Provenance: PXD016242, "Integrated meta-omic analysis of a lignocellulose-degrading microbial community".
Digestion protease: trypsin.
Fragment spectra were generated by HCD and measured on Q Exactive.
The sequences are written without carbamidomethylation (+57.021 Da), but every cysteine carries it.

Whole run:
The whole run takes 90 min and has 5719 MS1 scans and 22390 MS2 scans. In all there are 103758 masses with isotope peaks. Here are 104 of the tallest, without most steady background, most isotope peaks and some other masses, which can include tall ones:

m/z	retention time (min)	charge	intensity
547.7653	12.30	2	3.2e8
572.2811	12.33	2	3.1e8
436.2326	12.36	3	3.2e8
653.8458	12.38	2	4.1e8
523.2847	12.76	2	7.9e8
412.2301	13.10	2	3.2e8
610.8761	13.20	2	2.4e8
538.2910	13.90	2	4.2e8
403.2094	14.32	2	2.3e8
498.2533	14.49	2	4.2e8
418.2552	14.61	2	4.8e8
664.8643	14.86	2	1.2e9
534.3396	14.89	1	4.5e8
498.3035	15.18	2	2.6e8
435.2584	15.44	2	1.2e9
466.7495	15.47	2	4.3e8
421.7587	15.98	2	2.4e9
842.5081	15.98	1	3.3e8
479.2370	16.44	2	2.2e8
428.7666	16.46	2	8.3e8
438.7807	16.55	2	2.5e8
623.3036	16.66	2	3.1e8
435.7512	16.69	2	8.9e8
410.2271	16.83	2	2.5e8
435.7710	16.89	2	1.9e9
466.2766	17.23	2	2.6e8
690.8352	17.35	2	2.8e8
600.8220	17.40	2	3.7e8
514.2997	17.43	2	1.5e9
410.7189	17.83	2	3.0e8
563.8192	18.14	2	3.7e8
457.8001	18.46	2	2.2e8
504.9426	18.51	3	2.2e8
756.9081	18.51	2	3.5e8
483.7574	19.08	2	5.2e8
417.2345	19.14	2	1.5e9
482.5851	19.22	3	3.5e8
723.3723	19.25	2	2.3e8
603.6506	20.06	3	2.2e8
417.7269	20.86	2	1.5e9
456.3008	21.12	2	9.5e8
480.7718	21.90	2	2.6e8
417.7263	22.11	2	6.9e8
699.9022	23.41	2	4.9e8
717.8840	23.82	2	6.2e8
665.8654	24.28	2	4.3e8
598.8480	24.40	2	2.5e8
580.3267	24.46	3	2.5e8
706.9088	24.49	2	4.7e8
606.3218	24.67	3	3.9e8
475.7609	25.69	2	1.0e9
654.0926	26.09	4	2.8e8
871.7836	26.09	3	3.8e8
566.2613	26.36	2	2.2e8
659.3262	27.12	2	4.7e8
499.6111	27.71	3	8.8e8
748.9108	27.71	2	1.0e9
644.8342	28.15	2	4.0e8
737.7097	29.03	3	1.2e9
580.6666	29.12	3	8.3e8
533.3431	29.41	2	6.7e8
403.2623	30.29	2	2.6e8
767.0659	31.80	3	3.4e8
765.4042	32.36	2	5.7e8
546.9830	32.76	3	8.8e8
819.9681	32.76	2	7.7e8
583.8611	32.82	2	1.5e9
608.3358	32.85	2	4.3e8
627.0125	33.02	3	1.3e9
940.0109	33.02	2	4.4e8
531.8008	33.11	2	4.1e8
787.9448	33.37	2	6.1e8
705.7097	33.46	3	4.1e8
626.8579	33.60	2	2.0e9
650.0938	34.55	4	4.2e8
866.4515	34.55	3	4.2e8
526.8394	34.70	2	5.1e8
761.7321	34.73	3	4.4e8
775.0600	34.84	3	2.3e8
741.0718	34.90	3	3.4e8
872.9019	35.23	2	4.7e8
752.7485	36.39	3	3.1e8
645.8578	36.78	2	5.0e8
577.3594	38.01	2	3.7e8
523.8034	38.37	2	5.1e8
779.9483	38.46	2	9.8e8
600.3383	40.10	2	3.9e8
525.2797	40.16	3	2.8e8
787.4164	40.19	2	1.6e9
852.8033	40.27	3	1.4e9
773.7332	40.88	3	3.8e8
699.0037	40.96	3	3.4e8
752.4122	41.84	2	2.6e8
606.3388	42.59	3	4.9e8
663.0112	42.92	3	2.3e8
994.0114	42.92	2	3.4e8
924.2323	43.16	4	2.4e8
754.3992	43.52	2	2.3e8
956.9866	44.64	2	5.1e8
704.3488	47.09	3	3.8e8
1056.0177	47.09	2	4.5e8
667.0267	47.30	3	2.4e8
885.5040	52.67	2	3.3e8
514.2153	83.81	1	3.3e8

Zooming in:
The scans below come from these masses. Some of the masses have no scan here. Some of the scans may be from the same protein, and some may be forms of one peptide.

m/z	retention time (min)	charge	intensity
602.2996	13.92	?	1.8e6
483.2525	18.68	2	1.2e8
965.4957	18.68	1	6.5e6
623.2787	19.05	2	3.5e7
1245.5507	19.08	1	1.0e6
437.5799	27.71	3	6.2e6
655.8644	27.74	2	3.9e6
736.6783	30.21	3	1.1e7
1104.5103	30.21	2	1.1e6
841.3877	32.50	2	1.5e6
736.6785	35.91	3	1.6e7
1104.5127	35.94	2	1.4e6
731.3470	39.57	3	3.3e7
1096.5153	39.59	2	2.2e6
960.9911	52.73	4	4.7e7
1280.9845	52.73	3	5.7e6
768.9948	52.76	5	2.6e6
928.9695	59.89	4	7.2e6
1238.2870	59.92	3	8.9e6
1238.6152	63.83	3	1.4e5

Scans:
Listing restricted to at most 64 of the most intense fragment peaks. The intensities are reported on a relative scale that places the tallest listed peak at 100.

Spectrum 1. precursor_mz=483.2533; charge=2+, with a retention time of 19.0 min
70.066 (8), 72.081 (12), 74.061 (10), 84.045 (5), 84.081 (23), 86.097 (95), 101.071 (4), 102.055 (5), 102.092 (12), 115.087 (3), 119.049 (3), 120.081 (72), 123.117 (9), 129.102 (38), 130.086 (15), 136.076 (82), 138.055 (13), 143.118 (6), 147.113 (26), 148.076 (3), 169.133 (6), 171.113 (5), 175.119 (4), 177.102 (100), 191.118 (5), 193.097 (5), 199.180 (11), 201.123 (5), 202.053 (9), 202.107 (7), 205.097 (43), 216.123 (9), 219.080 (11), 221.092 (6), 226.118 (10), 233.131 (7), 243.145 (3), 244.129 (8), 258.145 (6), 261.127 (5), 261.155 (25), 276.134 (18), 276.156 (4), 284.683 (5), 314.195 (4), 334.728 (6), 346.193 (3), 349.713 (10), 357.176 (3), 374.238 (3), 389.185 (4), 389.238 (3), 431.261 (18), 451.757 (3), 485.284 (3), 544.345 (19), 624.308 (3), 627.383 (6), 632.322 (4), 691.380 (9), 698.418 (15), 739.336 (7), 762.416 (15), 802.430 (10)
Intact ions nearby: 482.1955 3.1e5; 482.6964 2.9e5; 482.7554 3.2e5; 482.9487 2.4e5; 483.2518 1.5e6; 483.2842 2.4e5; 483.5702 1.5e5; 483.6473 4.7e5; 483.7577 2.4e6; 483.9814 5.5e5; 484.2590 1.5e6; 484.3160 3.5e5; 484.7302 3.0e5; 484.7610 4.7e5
Peak assignments: 147.113 y1 +K, 276.156 y2 +E, 389.238 y3 +L, 632.322 y5 +DQ, 802.430 y7 +GL, 221.092 b2 +YG, 129.102 y1-H2O, 130.086 y1-NH3, 258.145 y2-H2O, 193.097 a2, 357.176 internal LDQ, 84.045 immonium E-H2O, 84.081 immonium K-NH3, 86.097 immonium L/I, 101.071 immonium Q, 102.055 immonium E, 136.076 immonium Y
Ranking: {"YGLDQLEK": 0.99}
From: Aminotransferase (COPRO5265_1194, B5Y9Q5, Coprothermobacter proteolyticus)

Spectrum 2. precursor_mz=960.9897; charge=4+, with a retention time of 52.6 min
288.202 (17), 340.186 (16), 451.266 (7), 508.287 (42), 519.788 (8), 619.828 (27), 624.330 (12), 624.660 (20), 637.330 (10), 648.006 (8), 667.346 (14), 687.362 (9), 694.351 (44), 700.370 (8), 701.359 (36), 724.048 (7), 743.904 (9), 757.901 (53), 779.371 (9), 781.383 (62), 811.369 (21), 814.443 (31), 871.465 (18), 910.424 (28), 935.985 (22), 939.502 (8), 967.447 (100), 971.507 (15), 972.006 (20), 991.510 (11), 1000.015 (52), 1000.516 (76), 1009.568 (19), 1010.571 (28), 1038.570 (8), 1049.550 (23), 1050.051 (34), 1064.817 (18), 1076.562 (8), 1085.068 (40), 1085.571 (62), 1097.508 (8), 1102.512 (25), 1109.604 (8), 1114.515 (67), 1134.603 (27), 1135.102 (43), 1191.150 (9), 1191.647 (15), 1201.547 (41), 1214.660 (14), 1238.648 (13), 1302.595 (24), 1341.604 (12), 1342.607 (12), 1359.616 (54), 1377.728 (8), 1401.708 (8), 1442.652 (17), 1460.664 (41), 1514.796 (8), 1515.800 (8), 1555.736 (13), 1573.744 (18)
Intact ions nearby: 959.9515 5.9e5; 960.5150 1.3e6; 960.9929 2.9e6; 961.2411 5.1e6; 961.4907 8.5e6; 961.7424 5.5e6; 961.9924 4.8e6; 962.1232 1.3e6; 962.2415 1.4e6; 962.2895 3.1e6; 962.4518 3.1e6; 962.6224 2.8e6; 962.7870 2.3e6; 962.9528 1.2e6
Peak assignments: 288.202 y2 +LR, 451.266 y3 +Y, 508.287 y4 +G, 637.330 y5 +E, 694.351 y6 +G, 781.383 y7 +S, 910.424 y8 +E, 967.447 y9 +G, 1114.515 y10 +F, 1201.547 y11 +S, 1302.595 y12 +T, 1359.616 y13 +G, 1460.664 y14 +T, 1573.744 y15 +L, 939.502 b8, 1038.570 b9 +V, 519.788 b9++, 1109.604 b10 +A, 1238.648 b11 +E, 619.828 b11++, 1401.708 b12 +Y, 701.359 b12++, 1514.796 b13 +L, 757.901 b13++, 814.443 b14++ +L, 871.465 b15++ +N, 935.985 b16++ +E, 624.330 b16+++, 971.507 b17++ +A, 648.006 b17+++, 1000.015 b18++ +G, 1049.550 b19++ +V, 1085.068 b20++ +A, 1134.603 b21++ +V, 1191.150 b22++ +L, 1341.604 y13-H2O, 1442.652 y14-H2O, 1555.736 y15-H2O, 991.510 b18-NH3++, 1076.562 b20-NH3++, 1010.571 a9, 624.660 b16+++ isotope, 972.006 b17++ isotope, 1000.516 b18++ isotope, 1050.051 b19++ isotope, 1085.571 b20++ isotope, 1135.102 b21++ isotope, 1191.647 b22++ isotope, 1342.607 y13-H2O isotope, 1515.800 b13 isotope
Ranking: {"KLNRPSNEVAEYLLNEAGVAVLTGTSFGESGEGYLR": 0.99}
From: Aminotransferase (COPRO5265_1194, B5Y9Q5, Coprothermobacter proteolyticus)

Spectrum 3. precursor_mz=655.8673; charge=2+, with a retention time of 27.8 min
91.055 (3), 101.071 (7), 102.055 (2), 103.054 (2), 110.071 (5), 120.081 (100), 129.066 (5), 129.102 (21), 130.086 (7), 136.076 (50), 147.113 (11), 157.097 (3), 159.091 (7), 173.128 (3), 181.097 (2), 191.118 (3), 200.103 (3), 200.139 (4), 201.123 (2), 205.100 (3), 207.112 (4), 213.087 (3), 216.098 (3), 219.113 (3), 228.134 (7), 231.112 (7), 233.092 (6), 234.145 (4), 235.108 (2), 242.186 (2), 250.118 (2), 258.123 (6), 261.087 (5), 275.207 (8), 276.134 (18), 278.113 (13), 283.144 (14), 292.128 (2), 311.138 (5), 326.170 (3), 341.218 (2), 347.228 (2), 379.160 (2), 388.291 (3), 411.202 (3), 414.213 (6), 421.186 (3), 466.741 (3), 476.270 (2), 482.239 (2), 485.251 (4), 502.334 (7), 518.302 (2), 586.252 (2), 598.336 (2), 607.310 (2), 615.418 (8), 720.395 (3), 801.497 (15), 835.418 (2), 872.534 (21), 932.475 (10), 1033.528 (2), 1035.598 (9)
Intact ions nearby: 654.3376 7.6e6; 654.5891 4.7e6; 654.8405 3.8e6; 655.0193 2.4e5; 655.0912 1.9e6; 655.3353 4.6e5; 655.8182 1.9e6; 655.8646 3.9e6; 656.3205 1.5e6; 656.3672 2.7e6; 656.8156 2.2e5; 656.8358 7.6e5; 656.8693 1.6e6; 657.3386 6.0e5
Peak assignments: 147.113 y1 +K, 275.207 y2 +K, 388.291 y3 +I, 502.334 y4 +N, 615.418 y5 +L, 801.497 y6 +W, 872.534 y7 +A, 1035.598 y8 +Y, 518.302 y8++, 129.066 b2 +GA, 276.134 b3 +F, 129.102 y1-H2O, 130.086 y1-NH3, 258.123 b3-H2O, 421.186 b4-H2O, 101.071 a2, 191.118 internal AF-CO, 200.139 internal LN-CO, 207.112 internal YA-CO, 219.113 internal AF, 228.134 internal LN, 235.108 internal YA, 242.186 internal IK, 283.144 internal FY-CO, 311.138 internal FY, 341.218 internal LNI, 414.213 internal WLN, 485.251 internal AWLN, 120.081 immonium F, 136.076 immonium Y, 159.091 immonium W
Ranking: {"GAFYAWLNIKK": 0.99}
From: Aminotransferase (COPRO5265_1194, B5Y9Q5, Coprothermobacter proteolyticus)

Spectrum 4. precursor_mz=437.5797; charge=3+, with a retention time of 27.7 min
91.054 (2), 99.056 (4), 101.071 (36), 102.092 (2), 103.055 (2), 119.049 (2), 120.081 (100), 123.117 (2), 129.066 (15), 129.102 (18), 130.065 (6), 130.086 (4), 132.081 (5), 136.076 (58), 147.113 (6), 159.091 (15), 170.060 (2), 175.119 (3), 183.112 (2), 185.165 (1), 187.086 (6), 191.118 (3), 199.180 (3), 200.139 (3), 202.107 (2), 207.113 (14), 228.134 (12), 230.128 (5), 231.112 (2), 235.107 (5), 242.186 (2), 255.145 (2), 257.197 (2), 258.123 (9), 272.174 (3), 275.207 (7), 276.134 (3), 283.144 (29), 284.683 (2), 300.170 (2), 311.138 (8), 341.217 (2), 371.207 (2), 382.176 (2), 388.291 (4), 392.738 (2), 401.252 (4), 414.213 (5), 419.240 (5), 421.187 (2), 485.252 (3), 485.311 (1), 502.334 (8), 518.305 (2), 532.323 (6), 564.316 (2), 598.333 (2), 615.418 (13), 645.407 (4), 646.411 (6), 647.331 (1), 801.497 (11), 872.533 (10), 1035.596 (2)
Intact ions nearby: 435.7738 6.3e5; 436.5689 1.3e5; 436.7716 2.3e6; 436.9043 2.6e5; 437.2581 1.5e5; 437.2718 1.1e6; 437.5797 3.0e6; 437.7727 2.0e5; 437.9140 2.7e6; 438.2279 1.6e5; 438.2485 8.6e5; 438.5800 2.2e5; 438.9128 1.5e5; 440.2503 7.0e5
The same neutral mass as scan 3, in a different charge state and at about the same time. Recurring here: that scan's y2, y3, y4, y5, y6, y7, y8 and y8++.
Peak assignments: 147.113 y1 +K, 275.207 y2 +K, 388.291 y3 +I, 502.334 y4 +N, 615.418 y5 +L, 801.497 y6 +W, 401.252 y6++, 872.533 y7 +A, 1035.596 y8 +Y, 518.305 y8++, 129.066 b2 +GA, 276.134 b3 +F, 129.102 y1-H2O, 130.086 y1-NH3, 257.197 y2-H2O, 485.311 y4-NH3, 392.738 y6-NH3++, 258.123 b3-H2O, 421.187 b4-H2O, 101.071 a2, 200.139 internal LN-CO, 207.113 internal YA-CO, 228.134 internal LN, 235.107 internal YA, 242.186 internal IK, 272.174 internal WL-CO, 283.144 internal FY-CO, 300.170 internal WL, 311.138 internal FY, 341.217 internal LNI, 371.207 internal AWL, 382.176 internal AFY, 414.213 internal WLN, 485.252 internal AWLN, 120.081 immonium F, 136.076 immonium Y, 159.091 immonium W
Ranking: {"GAFYAWLNIKK": 0.99}
From: Aminotransferase (COPRO5265_1194, B5Y9Q5, Coprothermobacter proteolyticus)

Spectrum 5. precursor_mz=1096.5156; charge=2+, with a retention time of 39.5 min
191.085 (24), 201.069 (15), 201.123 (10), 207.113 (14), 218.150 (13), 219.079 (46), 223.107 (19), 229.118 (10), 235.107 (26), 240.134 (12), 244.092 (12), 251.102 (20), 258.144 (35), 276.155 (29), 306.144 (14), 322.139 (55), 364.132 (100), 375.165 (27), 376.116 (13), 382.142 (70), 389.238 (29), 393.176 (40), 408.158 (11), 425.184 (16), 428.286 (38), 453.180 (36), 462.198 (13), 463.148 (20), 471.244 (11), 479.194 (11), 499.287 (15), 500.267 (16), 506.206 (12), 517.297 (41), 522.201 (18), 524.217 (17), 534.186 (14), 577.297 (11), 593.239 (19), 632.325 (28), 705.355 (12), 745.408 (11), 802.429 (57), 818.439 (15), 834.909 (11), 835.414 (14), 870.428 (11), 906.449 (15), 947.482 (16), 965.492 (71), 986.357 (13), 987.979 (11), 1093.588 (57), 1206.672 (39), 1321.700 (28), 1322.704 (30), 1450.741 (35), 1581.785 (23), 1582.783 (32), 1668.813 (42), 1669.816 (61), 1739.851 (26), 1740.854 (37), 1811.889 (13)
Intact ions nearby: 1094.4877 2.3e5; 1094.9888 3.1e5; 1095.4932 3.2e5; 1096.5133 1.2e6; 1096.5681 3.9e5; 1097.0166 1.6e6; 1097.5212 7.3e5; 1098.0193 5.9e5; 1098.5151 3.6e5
Compared with scan 1, the neutral mass is about 1226.52 Da heavier. Shared peaks include that scan's y2, y3, y5 and y7.
Peak assignments: 276.155 y2 +EK, 389.238 y3 +L, 517.297 y4 +Q, 632.325 y5 +D, 745.408 y6 +L, 802.429 y7 +G, 965.492 y8 +Y, 1093.588 y9 +K, 1206.672 y10 +I, 1321.700 y11 +D, 1450.741 y12 +E, 1581.785 y13 +M, 1668.813 y14 +S, 834.909 y14++, 1739.851 y15 +A, 870.428 y15++, 219.079 b2 +MS, 382.142 b3 +Y, 453.180 b4 +A, 524.217 b5 +A, 986.357 b9, 258.144 y2-H2O, 499.287 y4-H2O, 500.267 y4-NH3, 947.482 y8-H2O, 201.069 b2-H2O, 364.132 b3-H2O, 506.206 b5-H2O, 593.239 b6-H2O, 191.085 a2, 425.184 a4, 201.123 internal DI-CO, 207.113 internal YA-CO, 223.107 internal SY-CO, 229.118 internal DI, 235.107 internal YA, 244.092 internal DQ, 251.102 internal SY, 306.144 internal YAA, 322.139 internal SYA, 376.116 internal MED, 393.176 internal SYAA, 463.148 internal SMED, 835.414 y14++ isotope, 1322.704 y11 isotope, 1582.783 y13 isotope, 1669.816 y14 isotope, 1740.854 y15 isotope
Ranking: {"MSYAASMEDIKYGLDQLEK": 0.99}
From: Aminotransferase (COPRO5265_1194, B5Y9Q5, Coprothermobacter proteolyticus)

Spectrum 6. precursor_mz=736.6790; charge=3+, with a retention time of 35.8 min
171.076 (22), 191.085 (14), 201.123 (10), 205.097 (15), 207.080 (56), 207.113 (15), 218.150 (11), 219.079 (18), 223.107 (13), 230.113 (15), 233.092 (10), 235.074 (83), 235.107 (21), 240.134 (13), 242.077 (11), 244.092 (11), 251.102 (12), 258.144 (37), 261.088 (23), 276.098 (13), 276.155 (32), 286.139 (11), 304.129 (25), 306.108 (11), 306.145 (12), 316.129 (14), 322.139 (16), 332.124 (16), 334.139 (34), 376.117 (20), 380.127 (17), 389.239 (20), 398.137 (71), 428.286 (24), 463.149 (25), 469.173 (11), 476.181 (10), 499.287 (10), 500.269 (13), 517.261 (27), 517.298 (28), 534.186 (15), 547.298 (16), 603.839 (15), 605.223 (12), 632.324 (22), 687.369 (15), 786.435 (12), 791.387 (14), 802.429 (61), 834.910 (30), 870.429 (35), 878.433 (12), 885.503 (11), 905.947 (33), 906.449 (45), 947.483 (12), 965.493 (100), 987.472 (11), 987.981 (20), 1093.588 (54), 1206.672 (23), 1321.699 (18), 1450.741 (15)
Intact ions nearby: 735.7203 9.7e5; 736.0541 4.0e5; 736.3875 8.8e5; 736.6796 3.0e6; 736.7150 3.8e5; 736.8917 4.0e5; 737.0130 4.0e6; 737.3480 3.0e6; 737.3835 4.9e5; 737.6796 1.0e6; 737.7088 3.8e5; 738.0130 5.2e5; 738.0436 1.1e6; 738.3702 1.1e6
Against scan 5, this peptide measures about 16.00 Da heavier. Shared peaks include that scan's y7, y8, y9, y10, y11, y12, y14++ and y15++. Moved by the same mass: scan 5's b2 to 235.074, b3 to 398.137, b4 to 469.173.
Peak assignments: 276.155 y2 +EK, 389.239 y3 +L, 517.298 y4 +Q, 632.324 y5 +D, 802.429 y7 +GL, 965.493 y8 +Y, 1093.588 y9 +K, 547.298 y9++, 1206.672 y10 +I, 603.839 y10++, 1321.699 y11 +D, 1450.741 y12 +E, 791.387 y13++ +M, 834.910 y14++ +S, 870.429 y15++ +A, 905.947 y16++ +A, 987.472 y17++ +Y, 235.074 b2 +M[Oxidation]S, 398.137 b3 +Y, 469.173 b4 +A, 258.144 y2-H2O, 499.287 y4-H2O, 500.269 y4-NH3, 947.483 y8-H2O, 171.076 b2-CH4SO, 334.139 b3-CH4SO, 380.127 b3-H2O, 207.080 a2, 191.085 internal SM-CO, 207.113 internal YA-CO, 219.079 internal SM, 223.107 internal SY-CO, 230.113 internal AAS, 233.092 internal SY-H2O, 235.107 internal YA, 244.092 internal DQ, 251.102 internal SY, 261.088 internal ME, 286.139 internal GLD, 304.129 internal SYA-H2O, 306.145 internal YAA, 322.139 internal SYA, 376.117 internal MED, 463.149 internal SMED, 906.449 y16++ isotope, 987.981 y17++ isotope
Ranking: {"M[Oxidation]SYAASMEDIKYGLDQLEK": 0.99}
From: Aminotransferase (COPRO5265_1194, B5Y9Q5, Coprothermobacter proteolyticus)
Another precursor seems to contribute: DSGIDVVVGLPEGSK [z=2] - 517.261 y5, 687.369 y7, 786.435 y8, 885.503 y9

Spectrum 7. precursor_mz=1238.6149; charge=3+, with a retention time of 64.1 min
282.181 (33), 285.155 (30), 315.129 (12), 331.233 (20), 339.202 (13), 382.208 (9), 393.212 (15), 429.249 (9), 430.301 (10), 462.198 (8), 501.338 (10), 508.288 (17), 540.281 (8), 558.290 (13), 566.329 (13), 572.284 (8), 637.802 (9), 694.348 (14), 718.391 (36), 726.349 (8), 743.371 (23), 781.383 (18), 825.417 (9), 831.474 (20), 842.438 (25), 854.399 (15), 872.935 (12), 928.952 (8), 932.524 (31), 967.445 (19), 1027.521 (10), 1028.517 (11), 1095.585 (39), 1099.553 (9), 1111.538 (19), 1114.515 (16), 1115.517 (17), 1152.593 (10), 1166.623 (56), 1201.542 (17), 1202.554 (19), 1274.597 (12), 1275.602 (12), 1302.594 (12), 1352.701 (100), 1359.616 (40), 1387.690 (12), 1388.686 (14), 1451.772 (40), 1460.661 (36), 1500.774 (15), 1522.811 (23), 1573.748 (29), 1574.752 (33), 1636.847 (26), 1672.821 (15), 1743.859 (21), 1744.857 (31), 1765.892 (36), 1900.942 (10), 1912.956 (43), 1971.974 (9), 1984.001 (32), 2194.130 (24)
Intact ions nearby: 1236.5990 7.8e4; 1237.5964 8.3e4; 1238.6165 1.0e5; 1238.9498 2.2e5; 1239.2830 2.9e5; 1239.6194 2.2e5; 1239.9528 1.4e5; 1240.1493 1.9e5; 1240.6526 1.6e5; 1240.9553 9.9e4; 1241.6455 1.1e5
Peak assignments: 508.288 y4, 694.348 y6 +GE, 781.383 y7 +S, 967.445 y9 +GE, 1114.515 y10 +F, 1201.542 y11 +S, 1302.594 y12 +T, 1359.616 y13 +G, 1460.661 y14 +T, 1573.748 y15 +L, 1672.821 y16 +V, 285.155 b5++, 1111.538 b10, 1274.597 b11 +Y, 637.802 b11++, 1387.690 b12 +L, 1500.774 b13 +L, 1743.859 b15 +NE, 315.129 internal NEA, 1115.517 y10 isotope, 1202.554 y11 isotope, 1275.602 b11 isotope, 1388.686 b12 isotope, 1574.752 y15 isotope, 1744.857 b15 isotope
Ranking: {"LN[Deamidated]RPSNEVAEYLLNEAGVAVLTGTSFGESGEGYLR": 0.45, "LNRPSN[Deamidated]EVAEYLLNEAGVAVLTGTSFGESGEGYLR": 0.45}
From: Aminotransferase (COPRO5265_1194, B5Y9Q5, Coprothermobacter proteolyticus)

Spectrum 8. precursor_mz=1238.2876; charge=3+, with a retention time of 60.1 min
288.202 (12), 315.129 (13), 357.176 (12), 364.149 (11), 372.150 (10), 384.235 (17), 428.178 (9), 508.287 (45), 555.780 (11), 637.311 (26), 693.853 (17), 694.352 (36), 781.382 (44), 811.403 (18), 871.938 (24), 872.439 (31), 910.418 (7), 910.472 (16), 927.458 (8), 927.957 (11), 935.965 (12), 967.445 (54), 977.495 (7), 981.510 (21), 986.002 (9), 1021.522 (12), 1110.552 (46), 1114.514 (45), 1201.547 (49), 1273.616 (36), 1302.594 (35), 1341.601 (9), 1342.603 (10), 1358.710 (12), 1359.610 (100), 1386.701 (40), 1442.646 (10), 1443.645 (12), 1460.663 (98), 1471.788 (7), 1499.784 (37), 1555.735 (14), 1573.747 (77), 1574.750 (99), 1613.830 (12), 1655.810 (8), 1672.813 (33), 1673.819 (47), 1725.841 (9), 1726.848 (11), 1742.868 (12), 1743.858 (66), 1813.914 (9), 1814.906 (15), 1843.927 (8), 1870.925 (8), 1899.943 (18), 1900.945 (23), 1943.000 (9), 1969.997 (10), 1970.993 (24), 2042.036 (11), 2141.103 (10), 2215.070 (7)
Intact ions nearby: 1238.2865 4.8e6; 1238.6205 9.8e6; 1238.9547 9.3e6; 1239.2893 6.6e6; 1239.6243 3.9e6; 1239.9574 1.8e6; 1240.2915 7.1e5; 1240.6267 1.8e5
Relative to scan 2, this peptide measures about 128.09 Da lighter. Shared peaks include that scan's y8, y9, y10, y11, y12, y13, y14 and y15. Shifted by that mass, divided by the ion's charge: that scan's b8 to 811.403 (b7 here), b9 to 910.472 (b8 here), b10 to 981.510 (b9 here), b11 to 1110.552 (b10 here), b11++ to 555.780 (b10++ here).
Peak assignments: 288.202 y2 +LR, 508.287 y4 +GY, 694.352 y6 +GE, 781.382 y7 +S, 910.418 y8 +E, 967.445 y9 +G, 1114.514 y10 +F, 1201.547 y11 +S, 1302.594 y12 +T, 1359.610 y13 +G, 1460.663 y14 +T, 1573.747 y15 +L, 1672.813 y16 +V, 1743.858 y17 +A, 1899.943 y19 +GV, 1970.993 y20 +A, 986.002 y20++, 384.235 b3 +LNR, 811.403 b7, 910.472 b8 +V, 981.510 b9 +A, 1110.552 b10 +E, 555.780 b10++, 1273.616 b11 +Y, 637.311 b11++, 1386.701 b12 +L, 693.853 b12++, 1499.784 b13 +L, 1613.830 b14 +N, 1742.868 b15 +E, 871.938 b15++, 1813.914 b16 +A, 1870.925 b17 +G, 935.965 b17++, 1969.997 b18 +V, 1341.601 y13-H2O, 1442.646 y14-H2O, 1443.645 y14-NH3, 1555.735 y15-H2O, 1725.841 b15-NH3, 927.458 b17-NH3++, 1358.710 a12, 1471.788 a13, 315.129 internal NEA, 357.176 internal LNE, 364.149 internal AEY, 372.150 internal NEAG, 428.178 internal PSNE, 872.439 b15++ isotope, 927.957 b17-NH3++ isotope, 1342.603 y13-H2O isotope, 1574.750 y15 isotope, 1673.819 y16 isotope, 1726.848 b15-NH3 isotope, 1814.906 b16 isotope, 1900.945 y19 isotope
Ranking: {"LNRPSNEVAEYLLNEAGVAVLTGTSFGESGEGYLR": 0.99}
From: Aminotransferase (COPRO5265_1194, B5Y9Q5, Coprothermobacter proteolyticus)

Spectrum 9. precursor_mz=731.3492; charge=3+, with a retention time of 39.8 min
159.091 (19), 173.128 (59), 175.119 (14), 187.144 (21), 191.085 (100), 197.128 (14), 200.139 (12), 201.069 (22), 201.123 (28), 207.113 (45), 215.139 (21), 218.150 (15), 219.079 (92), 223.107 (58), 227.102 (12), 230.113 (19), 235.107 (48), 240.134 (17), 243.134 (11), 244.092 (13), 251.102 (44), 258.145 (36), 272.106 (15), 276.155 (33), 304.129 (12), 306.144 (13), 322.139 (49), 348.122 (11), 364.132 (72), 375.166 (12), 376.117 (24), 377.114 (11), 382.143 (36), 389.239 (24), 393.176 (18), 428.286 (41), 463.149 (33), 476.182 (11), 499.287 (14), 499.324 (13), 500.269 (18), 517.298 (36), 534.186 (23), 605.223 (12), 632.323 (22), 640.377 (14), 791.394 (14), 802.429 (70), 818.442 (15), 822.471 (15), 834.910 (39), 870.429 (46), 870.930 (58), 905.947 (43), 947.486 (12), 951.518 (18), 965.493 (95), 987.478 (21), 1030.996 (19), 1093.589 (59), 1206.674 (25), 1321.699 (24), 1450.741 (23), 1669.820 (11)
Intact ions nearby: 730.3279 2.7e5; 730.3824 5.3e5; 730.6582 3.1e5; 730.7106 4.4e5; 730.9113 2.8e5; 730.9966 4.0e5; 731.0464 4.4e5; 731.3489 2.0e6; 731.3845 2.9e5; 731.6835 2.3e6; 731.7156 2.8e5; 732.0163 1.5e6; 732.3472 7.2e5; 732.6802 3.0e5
The same neutral mass as scan 5, at another charge and at about the same time. The peaks in common include that scan's y7, y8, y9, y10, y11, y12, y14++ and y15++.
Peak assignments: 276.155 y2 +EK, 389.239 y3 +L, 517.298 y4 +Q, 632.323 y5 +D, 802.429 y7 +GL, 965.493 y8 +Y, 1093.589 y9 +K, 1206.674 y10 +I, 1321.699 y11 +D, 1450.741 y12 +E, 791.394 y13++ +M, 834.910 y14++ +S, 870.429 y15++ +A, 905.947 y16++ +A, 987.478 y17++ +Y, 1030.996 y18++ +S, 219.079 b2 +MS, 382.143 b3 +Y, 258.145 y2-H2O, 499.287 y4-H2O, 500.269 y4-NH3, 947.486 y8-H2O, 201.069 b2-H2O, 364.132 b3-H2O, 191.085 a2, 207.113 internal YA-CO, 215.139 internal LE-CO, 223.107 internal SY-CO, 230.113 internal AAS, 235.107 internal YA, 243.134 internal LE, 244.092 internal DQ, 251.102 internal SY, 304.129 internal SYA-H2O, 306.144 internal YAA, 322.139 internal SYA, 348.122 internal SME, 376.117 internal MED, 393.176 internal SYAA, 463.149 internal SMED, 870.930 y15++ isotope
Ranking: {"MSYAASMEDIKYGLDQLEK": 0.99}
From: Aminotransferase (COPRO5265_1194, B5Y9Q5, Coprothermobacter proteolyticus)

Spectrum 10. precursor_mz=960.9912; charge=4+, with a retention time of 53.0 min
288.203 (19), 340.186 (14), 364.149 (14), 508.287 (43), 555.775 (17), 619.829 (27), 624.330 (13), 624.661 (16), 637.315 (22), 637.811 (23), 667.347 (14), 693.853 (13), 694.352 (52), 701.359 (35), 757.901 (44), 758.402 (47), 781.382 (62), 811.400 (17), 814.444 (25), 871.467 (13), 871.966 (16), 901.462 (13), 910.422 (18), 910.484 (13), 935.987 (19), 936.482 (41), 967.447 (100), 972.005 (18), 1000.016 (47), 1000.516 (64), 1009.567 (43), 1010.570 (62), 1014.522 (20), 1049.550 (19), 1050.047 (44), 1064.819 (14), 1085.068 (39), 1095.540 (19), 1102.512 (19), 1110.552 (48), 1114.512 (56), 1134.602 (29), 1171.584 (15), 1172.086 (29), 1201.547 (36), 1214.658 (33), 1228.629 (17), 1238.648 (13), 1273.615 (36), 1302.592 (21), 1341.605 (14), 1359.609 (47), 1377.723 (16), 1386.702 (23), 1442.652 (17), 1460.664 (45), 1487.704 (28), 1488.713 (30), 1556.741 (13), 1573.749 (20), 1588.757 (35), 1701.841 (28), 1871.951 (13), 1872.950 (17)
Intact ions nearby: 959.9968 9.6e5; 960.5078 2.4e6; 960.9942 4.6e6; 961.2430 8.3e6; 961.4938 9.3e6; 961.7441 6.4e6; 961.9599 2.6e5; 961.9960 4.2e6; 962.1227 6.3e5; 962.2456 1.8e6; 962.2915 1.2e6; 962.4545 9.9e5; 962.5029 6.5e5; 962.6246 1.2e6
Same precursor as scan 2 and at about the same time. Recurring here: scan 2's y8, y9, y10, y11, y12, y13, y14 and y15.
Peak assignments: 288.203 y2 +LR, 508.287 y4 +GY, 694.352 y6 +GE, 781.382 y7 +S, 910.422 y8 +E, 967.447 y9 +G, 1114.512 y10 +F, 1201.547 y11 +S, 1302.592 y12 +T, 1359.609 y13 +G, 1460.664 y14 +T, 1573.749 y15 +L, 1238.648 b11, 619.829 b11++, 701.359 b12++ +Y, 757.901 b13++ +L, 814.444 b14++ +L, 871.467 b15++ +N, 935.987 b16++ +E, 624.330 b16+++, 1000.016 b18++ +AG, 1049.550 b19++ +V, 1085.068 b20++ +A, 1134.602 b21++ +V, 1341.605 y13-H2O, 1442.652 y14-H2O, 364.149 internal AEY, 624.661 b16+++ isotope, 758.402 b13++ isotope, 871.966 b15++ isotope, 936.482 b16++ isotope, 1000.516 b18++ isotope, 1050.047 b19++ isotope
Ranking: {"KLNRPSNEVAEYLLNEAGVAVLTGTSFGESGEGYLR": 0.99}
From: Aminotransferase (COPRO5265_1194, B5Y9Q5, Coprothermobacter proteolyticus)

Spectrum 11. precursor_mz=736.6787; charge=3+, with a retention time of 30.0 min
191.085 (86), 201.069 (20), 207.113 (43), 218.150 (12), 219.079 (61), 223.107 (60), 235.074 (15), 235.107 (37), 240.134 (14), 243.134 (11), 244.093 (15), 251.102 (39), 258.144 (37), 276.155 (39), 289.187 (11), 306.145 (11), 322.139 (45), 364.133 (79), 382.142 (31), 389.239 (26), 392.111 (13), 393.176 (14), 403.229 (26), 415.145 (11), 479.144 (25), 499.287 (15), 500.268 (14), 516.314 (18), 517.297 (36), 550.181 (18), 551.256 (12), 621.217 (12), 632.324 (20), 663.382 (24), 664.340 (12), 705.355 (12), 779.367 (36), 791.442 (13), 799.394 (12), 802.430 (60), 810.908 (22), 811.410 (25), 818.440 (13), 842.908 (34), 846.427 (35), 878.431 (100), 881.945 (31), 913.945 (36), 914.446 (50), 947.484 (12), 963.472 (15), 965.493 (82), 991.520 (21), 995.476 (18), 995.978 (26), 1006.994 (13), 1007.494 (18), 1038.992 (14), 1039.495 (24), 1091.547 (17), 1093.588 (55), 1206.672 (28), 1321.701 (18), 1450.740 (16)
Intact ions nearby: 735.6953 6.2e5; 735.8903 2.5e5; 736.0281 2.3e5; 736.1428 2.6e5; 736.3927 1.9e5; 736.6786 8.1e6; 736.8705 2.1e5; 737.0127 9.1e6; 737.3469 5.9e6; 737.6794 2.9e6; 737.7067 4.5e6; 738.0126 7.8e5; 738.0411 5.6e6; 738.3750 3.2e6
Same precursor as scan 6, but 6 min earlier. A modification may sit on another residue here, which would move the fragments between the two sites. Shared peaks include that scan's y4, y5, y7, y8, y9, y10, y11 and y12.
Peak assignments: 276.155 y2 +EK, 389.239 y3 +L, 517.297 y4 +Q, 632.324 y5 +D, 802.430 y7 +GL, 965.493 y8 +Y, 1093.588 y9 +K, 1206.672 y10 +I, 1321.701 y11 +D, 1450.740 y12 +E, 799.394 y13++ +M[Oxidation], 842.908 y14++ +S, 878.431 y15++ +A, 913.945 y16++ +A, 995.476 y17++ +Y, 1038.992 y18++ +S, 219.079 b2 +MS, 382.142 b3 +Y, 258.144 y2-H2O, 499.287 y4-H2O, 500.268 y4-NH3, 947.484 y8-H2O, 810.908 y14-CH4SO++, 846.427 y15-CH4SO++, 881.945 y16-CH4SO++, 963.472 y17-CH4SO++, 1006.994 y18-CH4SO++, 201.069 b2-H2O, 364.133 b3-H2O, 191.085 a2, 207.113 internal YA-CO, 223.107 internal SY-CO, 235.074 internal SM[Oxidation], 235.107 internal YA, 243.134 internal LE, 244.093 internal DQ, 251.102 internal SY, 306.145 internal YAA, 322.139 internal SYA, 392.111 internal M[Oxidation]ED, 393.176 internal SYAA, 479.144 internal SM[Oxidation]ED, 811.410 y14-CH4SO++ isotope, 914.446 y16++ isotope, 995.978 y17++ isotope, 1007.494 y18-CH4SO++ isotope, 1039.495 y18++ isotope
Ranking: {"MSYAASM[Oxidation]EDIKYGLDQLEK": 0.99}
From: Aminotransferase (COPRO5265_1194, B5Y9Q5, Coprothermobacter proteolyticus)

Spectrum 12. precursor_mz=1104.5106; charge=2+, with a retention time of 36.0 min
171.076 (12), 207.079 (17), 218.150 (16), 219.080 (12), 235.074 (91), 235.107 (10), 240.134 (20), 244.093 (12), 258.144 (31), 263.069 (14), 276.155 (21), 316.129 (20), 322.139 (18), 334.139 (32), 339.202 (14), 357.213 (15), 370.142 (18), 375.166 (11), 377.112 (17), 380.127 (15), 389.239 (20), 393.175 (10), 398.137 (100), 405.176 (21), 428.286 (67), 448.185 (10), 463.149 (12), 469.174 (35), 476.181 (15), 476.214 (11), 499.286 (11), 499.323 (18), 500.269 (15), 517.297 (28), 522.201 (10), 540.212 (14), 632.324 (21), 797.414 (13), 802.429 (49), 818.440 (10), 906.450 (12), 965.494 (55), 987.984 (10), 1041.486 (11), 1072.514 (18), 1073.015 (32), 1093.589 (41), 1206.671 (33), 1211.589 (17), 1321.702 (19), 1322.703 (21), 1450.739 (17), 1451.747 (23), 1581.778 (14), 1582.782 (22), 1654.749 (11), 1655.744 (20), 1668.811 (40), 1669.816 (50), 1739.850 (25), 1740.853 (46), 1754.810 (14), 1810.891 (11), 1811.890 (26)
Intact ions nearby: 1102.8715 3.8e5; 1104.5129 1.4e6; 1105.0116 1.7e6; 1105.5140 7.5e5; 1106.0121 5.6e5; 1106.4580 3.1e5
Same neutral mass as scan 11, in a different charge state, but 6 min later. A modification may sit on another residue here, which would move the fragments between the two sites. The peaks in common include scan 11's y4, y5, y7, y8, y9, y10, y11 and y12.
Peak assignments: 276.155 y2 +EK, 389.239 y3 +L, 517.297 y4 +Q, 632.324 y5 +D, 802.429 y7 +GL, 965.494 y8 +Y, 1093.589 y9 +K, 1206.671 y10 +I, 1321.702 y11 +D, 1450.739 y12 +E, 1581.778 y13 +M, 1668.811 y14 +S, 1739.850 y15 +A, 1810.891 y16 +A, 235.074 b2 +M[Oxidation]S, 398.137 b3 +Y, 469.174 b4 +A, 540.212 b5 +A, 258.144 y2-H2O, 499.286 y4-H2O, 500.269 y4-NH3, 171.076 b2-CH4SO, 334.139 b3-CH4SO, 380.127 b3-H2O, 405.176 b4-CH4SO, 476.214 b5-CH4SO, 522.201 b5-H2O, 207.079 a2, 370.142 a3, 1072.514 precursor-CH4SO++, 219.080 internal SM, 235.107 internal YA, 244.093 internal DQ, 322.139 internal SYA, 357.213 internal DIK, 393.175 internal SYAA, 463.149 internal SMED, 1073.015 precursor-CH4SO++ isotope, 1322.703 y11 isotope, 1451.747 y12 isotope, 1582.782 y13 isotope, 1669.816 y14 isotope, 1740.853 y15 isotope
Ranking: {"M[Oxidation]SYAASMEDIKYGLDQLEK": 0.99}
From: Aminotransferase (COPRO5265_1194, B5Y9Q5, Coprothermobacter proteolyticus)

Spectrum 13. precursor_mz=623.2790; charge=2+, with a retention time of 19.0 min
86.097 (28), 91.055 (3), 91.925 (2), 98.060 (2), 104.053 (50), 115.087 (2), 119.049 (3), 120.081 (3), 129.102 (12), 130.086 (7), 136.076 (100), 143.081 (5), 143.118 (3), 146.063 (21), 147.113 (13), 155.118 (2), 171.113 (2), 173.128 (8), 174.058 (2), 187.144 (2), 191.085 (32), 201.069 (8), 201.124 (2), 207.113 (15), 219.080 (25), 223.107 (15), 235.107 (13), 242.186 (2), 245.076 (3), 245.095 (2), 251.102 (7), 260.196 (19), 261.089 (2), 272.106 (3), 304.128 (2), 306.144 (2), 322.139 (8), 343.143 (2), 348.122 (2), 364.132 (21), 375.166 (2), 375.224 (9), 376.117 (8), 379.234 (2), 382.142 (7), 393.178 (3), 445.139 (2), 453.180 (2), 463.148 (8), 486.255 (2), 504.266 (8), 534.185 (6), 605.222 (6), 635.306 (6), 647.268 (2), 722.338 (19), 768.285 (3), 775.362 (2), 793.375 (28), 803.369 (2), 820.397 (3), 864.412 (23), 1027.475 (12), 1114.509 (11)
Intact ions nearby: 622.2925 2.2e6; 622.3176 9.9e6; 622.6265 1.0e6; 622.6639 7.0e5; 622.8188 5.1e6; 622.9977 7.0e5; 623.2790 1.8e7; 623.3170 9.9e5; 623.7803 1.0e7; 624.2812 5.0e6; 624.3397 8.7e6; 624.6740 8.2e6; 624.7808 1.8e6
Against scan 5, this peptide measures about 946.47 Da lighter. Recurring here: that scan's b2, b3 and b4. Moved by the same mass: that scan's y9 to 147.113 (y1 here), y10 to 260.196 (y2 here), y11 to 375.224 (y3 here), y12 to 504.266 (y4 here), y13 to 635.306 (y5 here).
Peak assignments: 147.113 y1 +K, 260.196 y2 +I, 375.224 y3 +D, 504.266 y4 +E, 635.306 y5 +M, 722.338 y6 +S, 793.375 y7 +A, 864.412 y8 +A, 1027.475 y9 +Y, 1114.509 y10 +S, 219.080 b2 +MS, 382.142 b3 +Y, 453.180 b4 +A, 129.102 y1-H2O, 130.086 y1-NH3, 242.186 y2-H2O, 486.255 y4-H2O, 775.362 y7-H2O, 201.069 b2-H2O, 364.132 b3-H2O, 191.085 a2, 115.087 internal AA-CO, 143.081 internal AA, 207.113 internal YA-CO, 223.107 internal SY-CO, 235.107 internal YA, 245.076 internal ED, 251.102 internal SY, 261.089 internal ME, 304.128 internal SYA-H2O, 306.144 internal YAA, 322.139 internal SYA, 348.122 internal SME, 376.117 internal MED, 393.178 internal SYAA, 463.148 internal SMED, 86.097 immonium L/I, 104.053 immonium M, 136.076 immonium Y
Ranking: {"MSYAASMEDIK": 0.99}
From: Aminotransferase (COPRO5265_1194, B5Y9Q5, Coprothermobacter proteolyticus)

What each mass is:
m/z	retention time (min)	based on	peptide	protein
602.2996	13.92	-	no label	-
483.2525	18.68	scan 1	YGLDQLEK	Aminotransferase (B5Y9Q5)
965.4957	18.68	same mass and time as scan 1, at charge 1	YGLDQLEK	Aminotransferase (B5Y9Q5)
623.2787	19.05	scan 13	MSYAASMEDIK	Aminotransferase (B5Y9Q5)
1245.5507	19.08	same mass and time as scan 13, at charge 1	MSYAASMEDIK	Aminotransferase (B5Y9Q5)
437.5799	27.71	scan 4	GAFYAWLNIKK	Aminotransferase (B5Y9Q5)
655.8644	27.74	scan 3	GAFYAWLNIKK	Aminotransferase (B5Y9Q5)
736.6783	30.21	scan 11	MSYAASM[Oxidation]EDIKYGLDQLEK	Aminotransferase (B5Y9Q5)
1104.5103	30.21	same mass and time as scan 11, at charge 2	MSYAASM[Oxidation]EDIKYGLDQLEK	Aminotransferase (B5Y9Q5)
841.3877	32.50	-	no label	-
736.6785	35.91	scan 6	M[Oxidation]SYAASMEDIKYGLDQLEK	Aminotransferase (B5Y9Q5)
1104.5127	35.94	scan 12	M[Oxidation]SYAASMEDIKYGLDQLEK	Aminotransferase (B5Y9Q5)
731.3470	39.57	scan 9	MSYAASMEDIKYGLDQLEK	Aminotransferase (B5Y9Q5)
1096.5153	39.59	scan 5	MSYAASMEDIKYGLDQLEK	Aminotransferase (B5Y9Q5)
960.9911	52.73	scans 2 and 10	KLNRPSNEVAEYLLNEAGVAVLTGTSFGESGEGYLR	Aminotransferase (B5Y9Q5)
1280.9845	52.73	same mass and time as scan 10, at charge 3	KLNRPSNEVAEYLLNEAGVAVLTGTSFGESGEGYLR	Aminotransferase (B5Y9Q5)
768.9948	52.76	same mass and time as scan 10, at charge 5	KLNRPSNEVAEYLLNEAGVAVLTGTSFGESGEGYLR	Aminotransferase (B5Y9Q5)
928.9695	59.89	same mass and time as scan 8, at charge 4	LNRPSNEVAEYLLNEAGVAVLTGTSFGESGEGYLR	Aminotransferase (B5Y9Q5)
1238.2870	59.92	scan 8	LNRPSNEVAEYLLNEAGVAVLTGTSFGESGEGYLR	Aminotransferase (B5Y9Q5)
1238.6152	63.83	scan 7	LN[Deamidated]RPSNEVAEYLLNEAGVAVLTGTSFGESGEGYLR (site uncertain)	Aminotransferase (B5Y9Q5)

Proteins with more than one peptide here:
- Scans 1, 2, 3, 4, 5, 6, 7, 8, 9, 10, 11, 12 and 13: 6 peptides of Aminotransferase (COPRO5265_1194, B5Y9Q5, Coprothermobacter proteolyticus). These scans cover residues 320-384 of its 391 residues.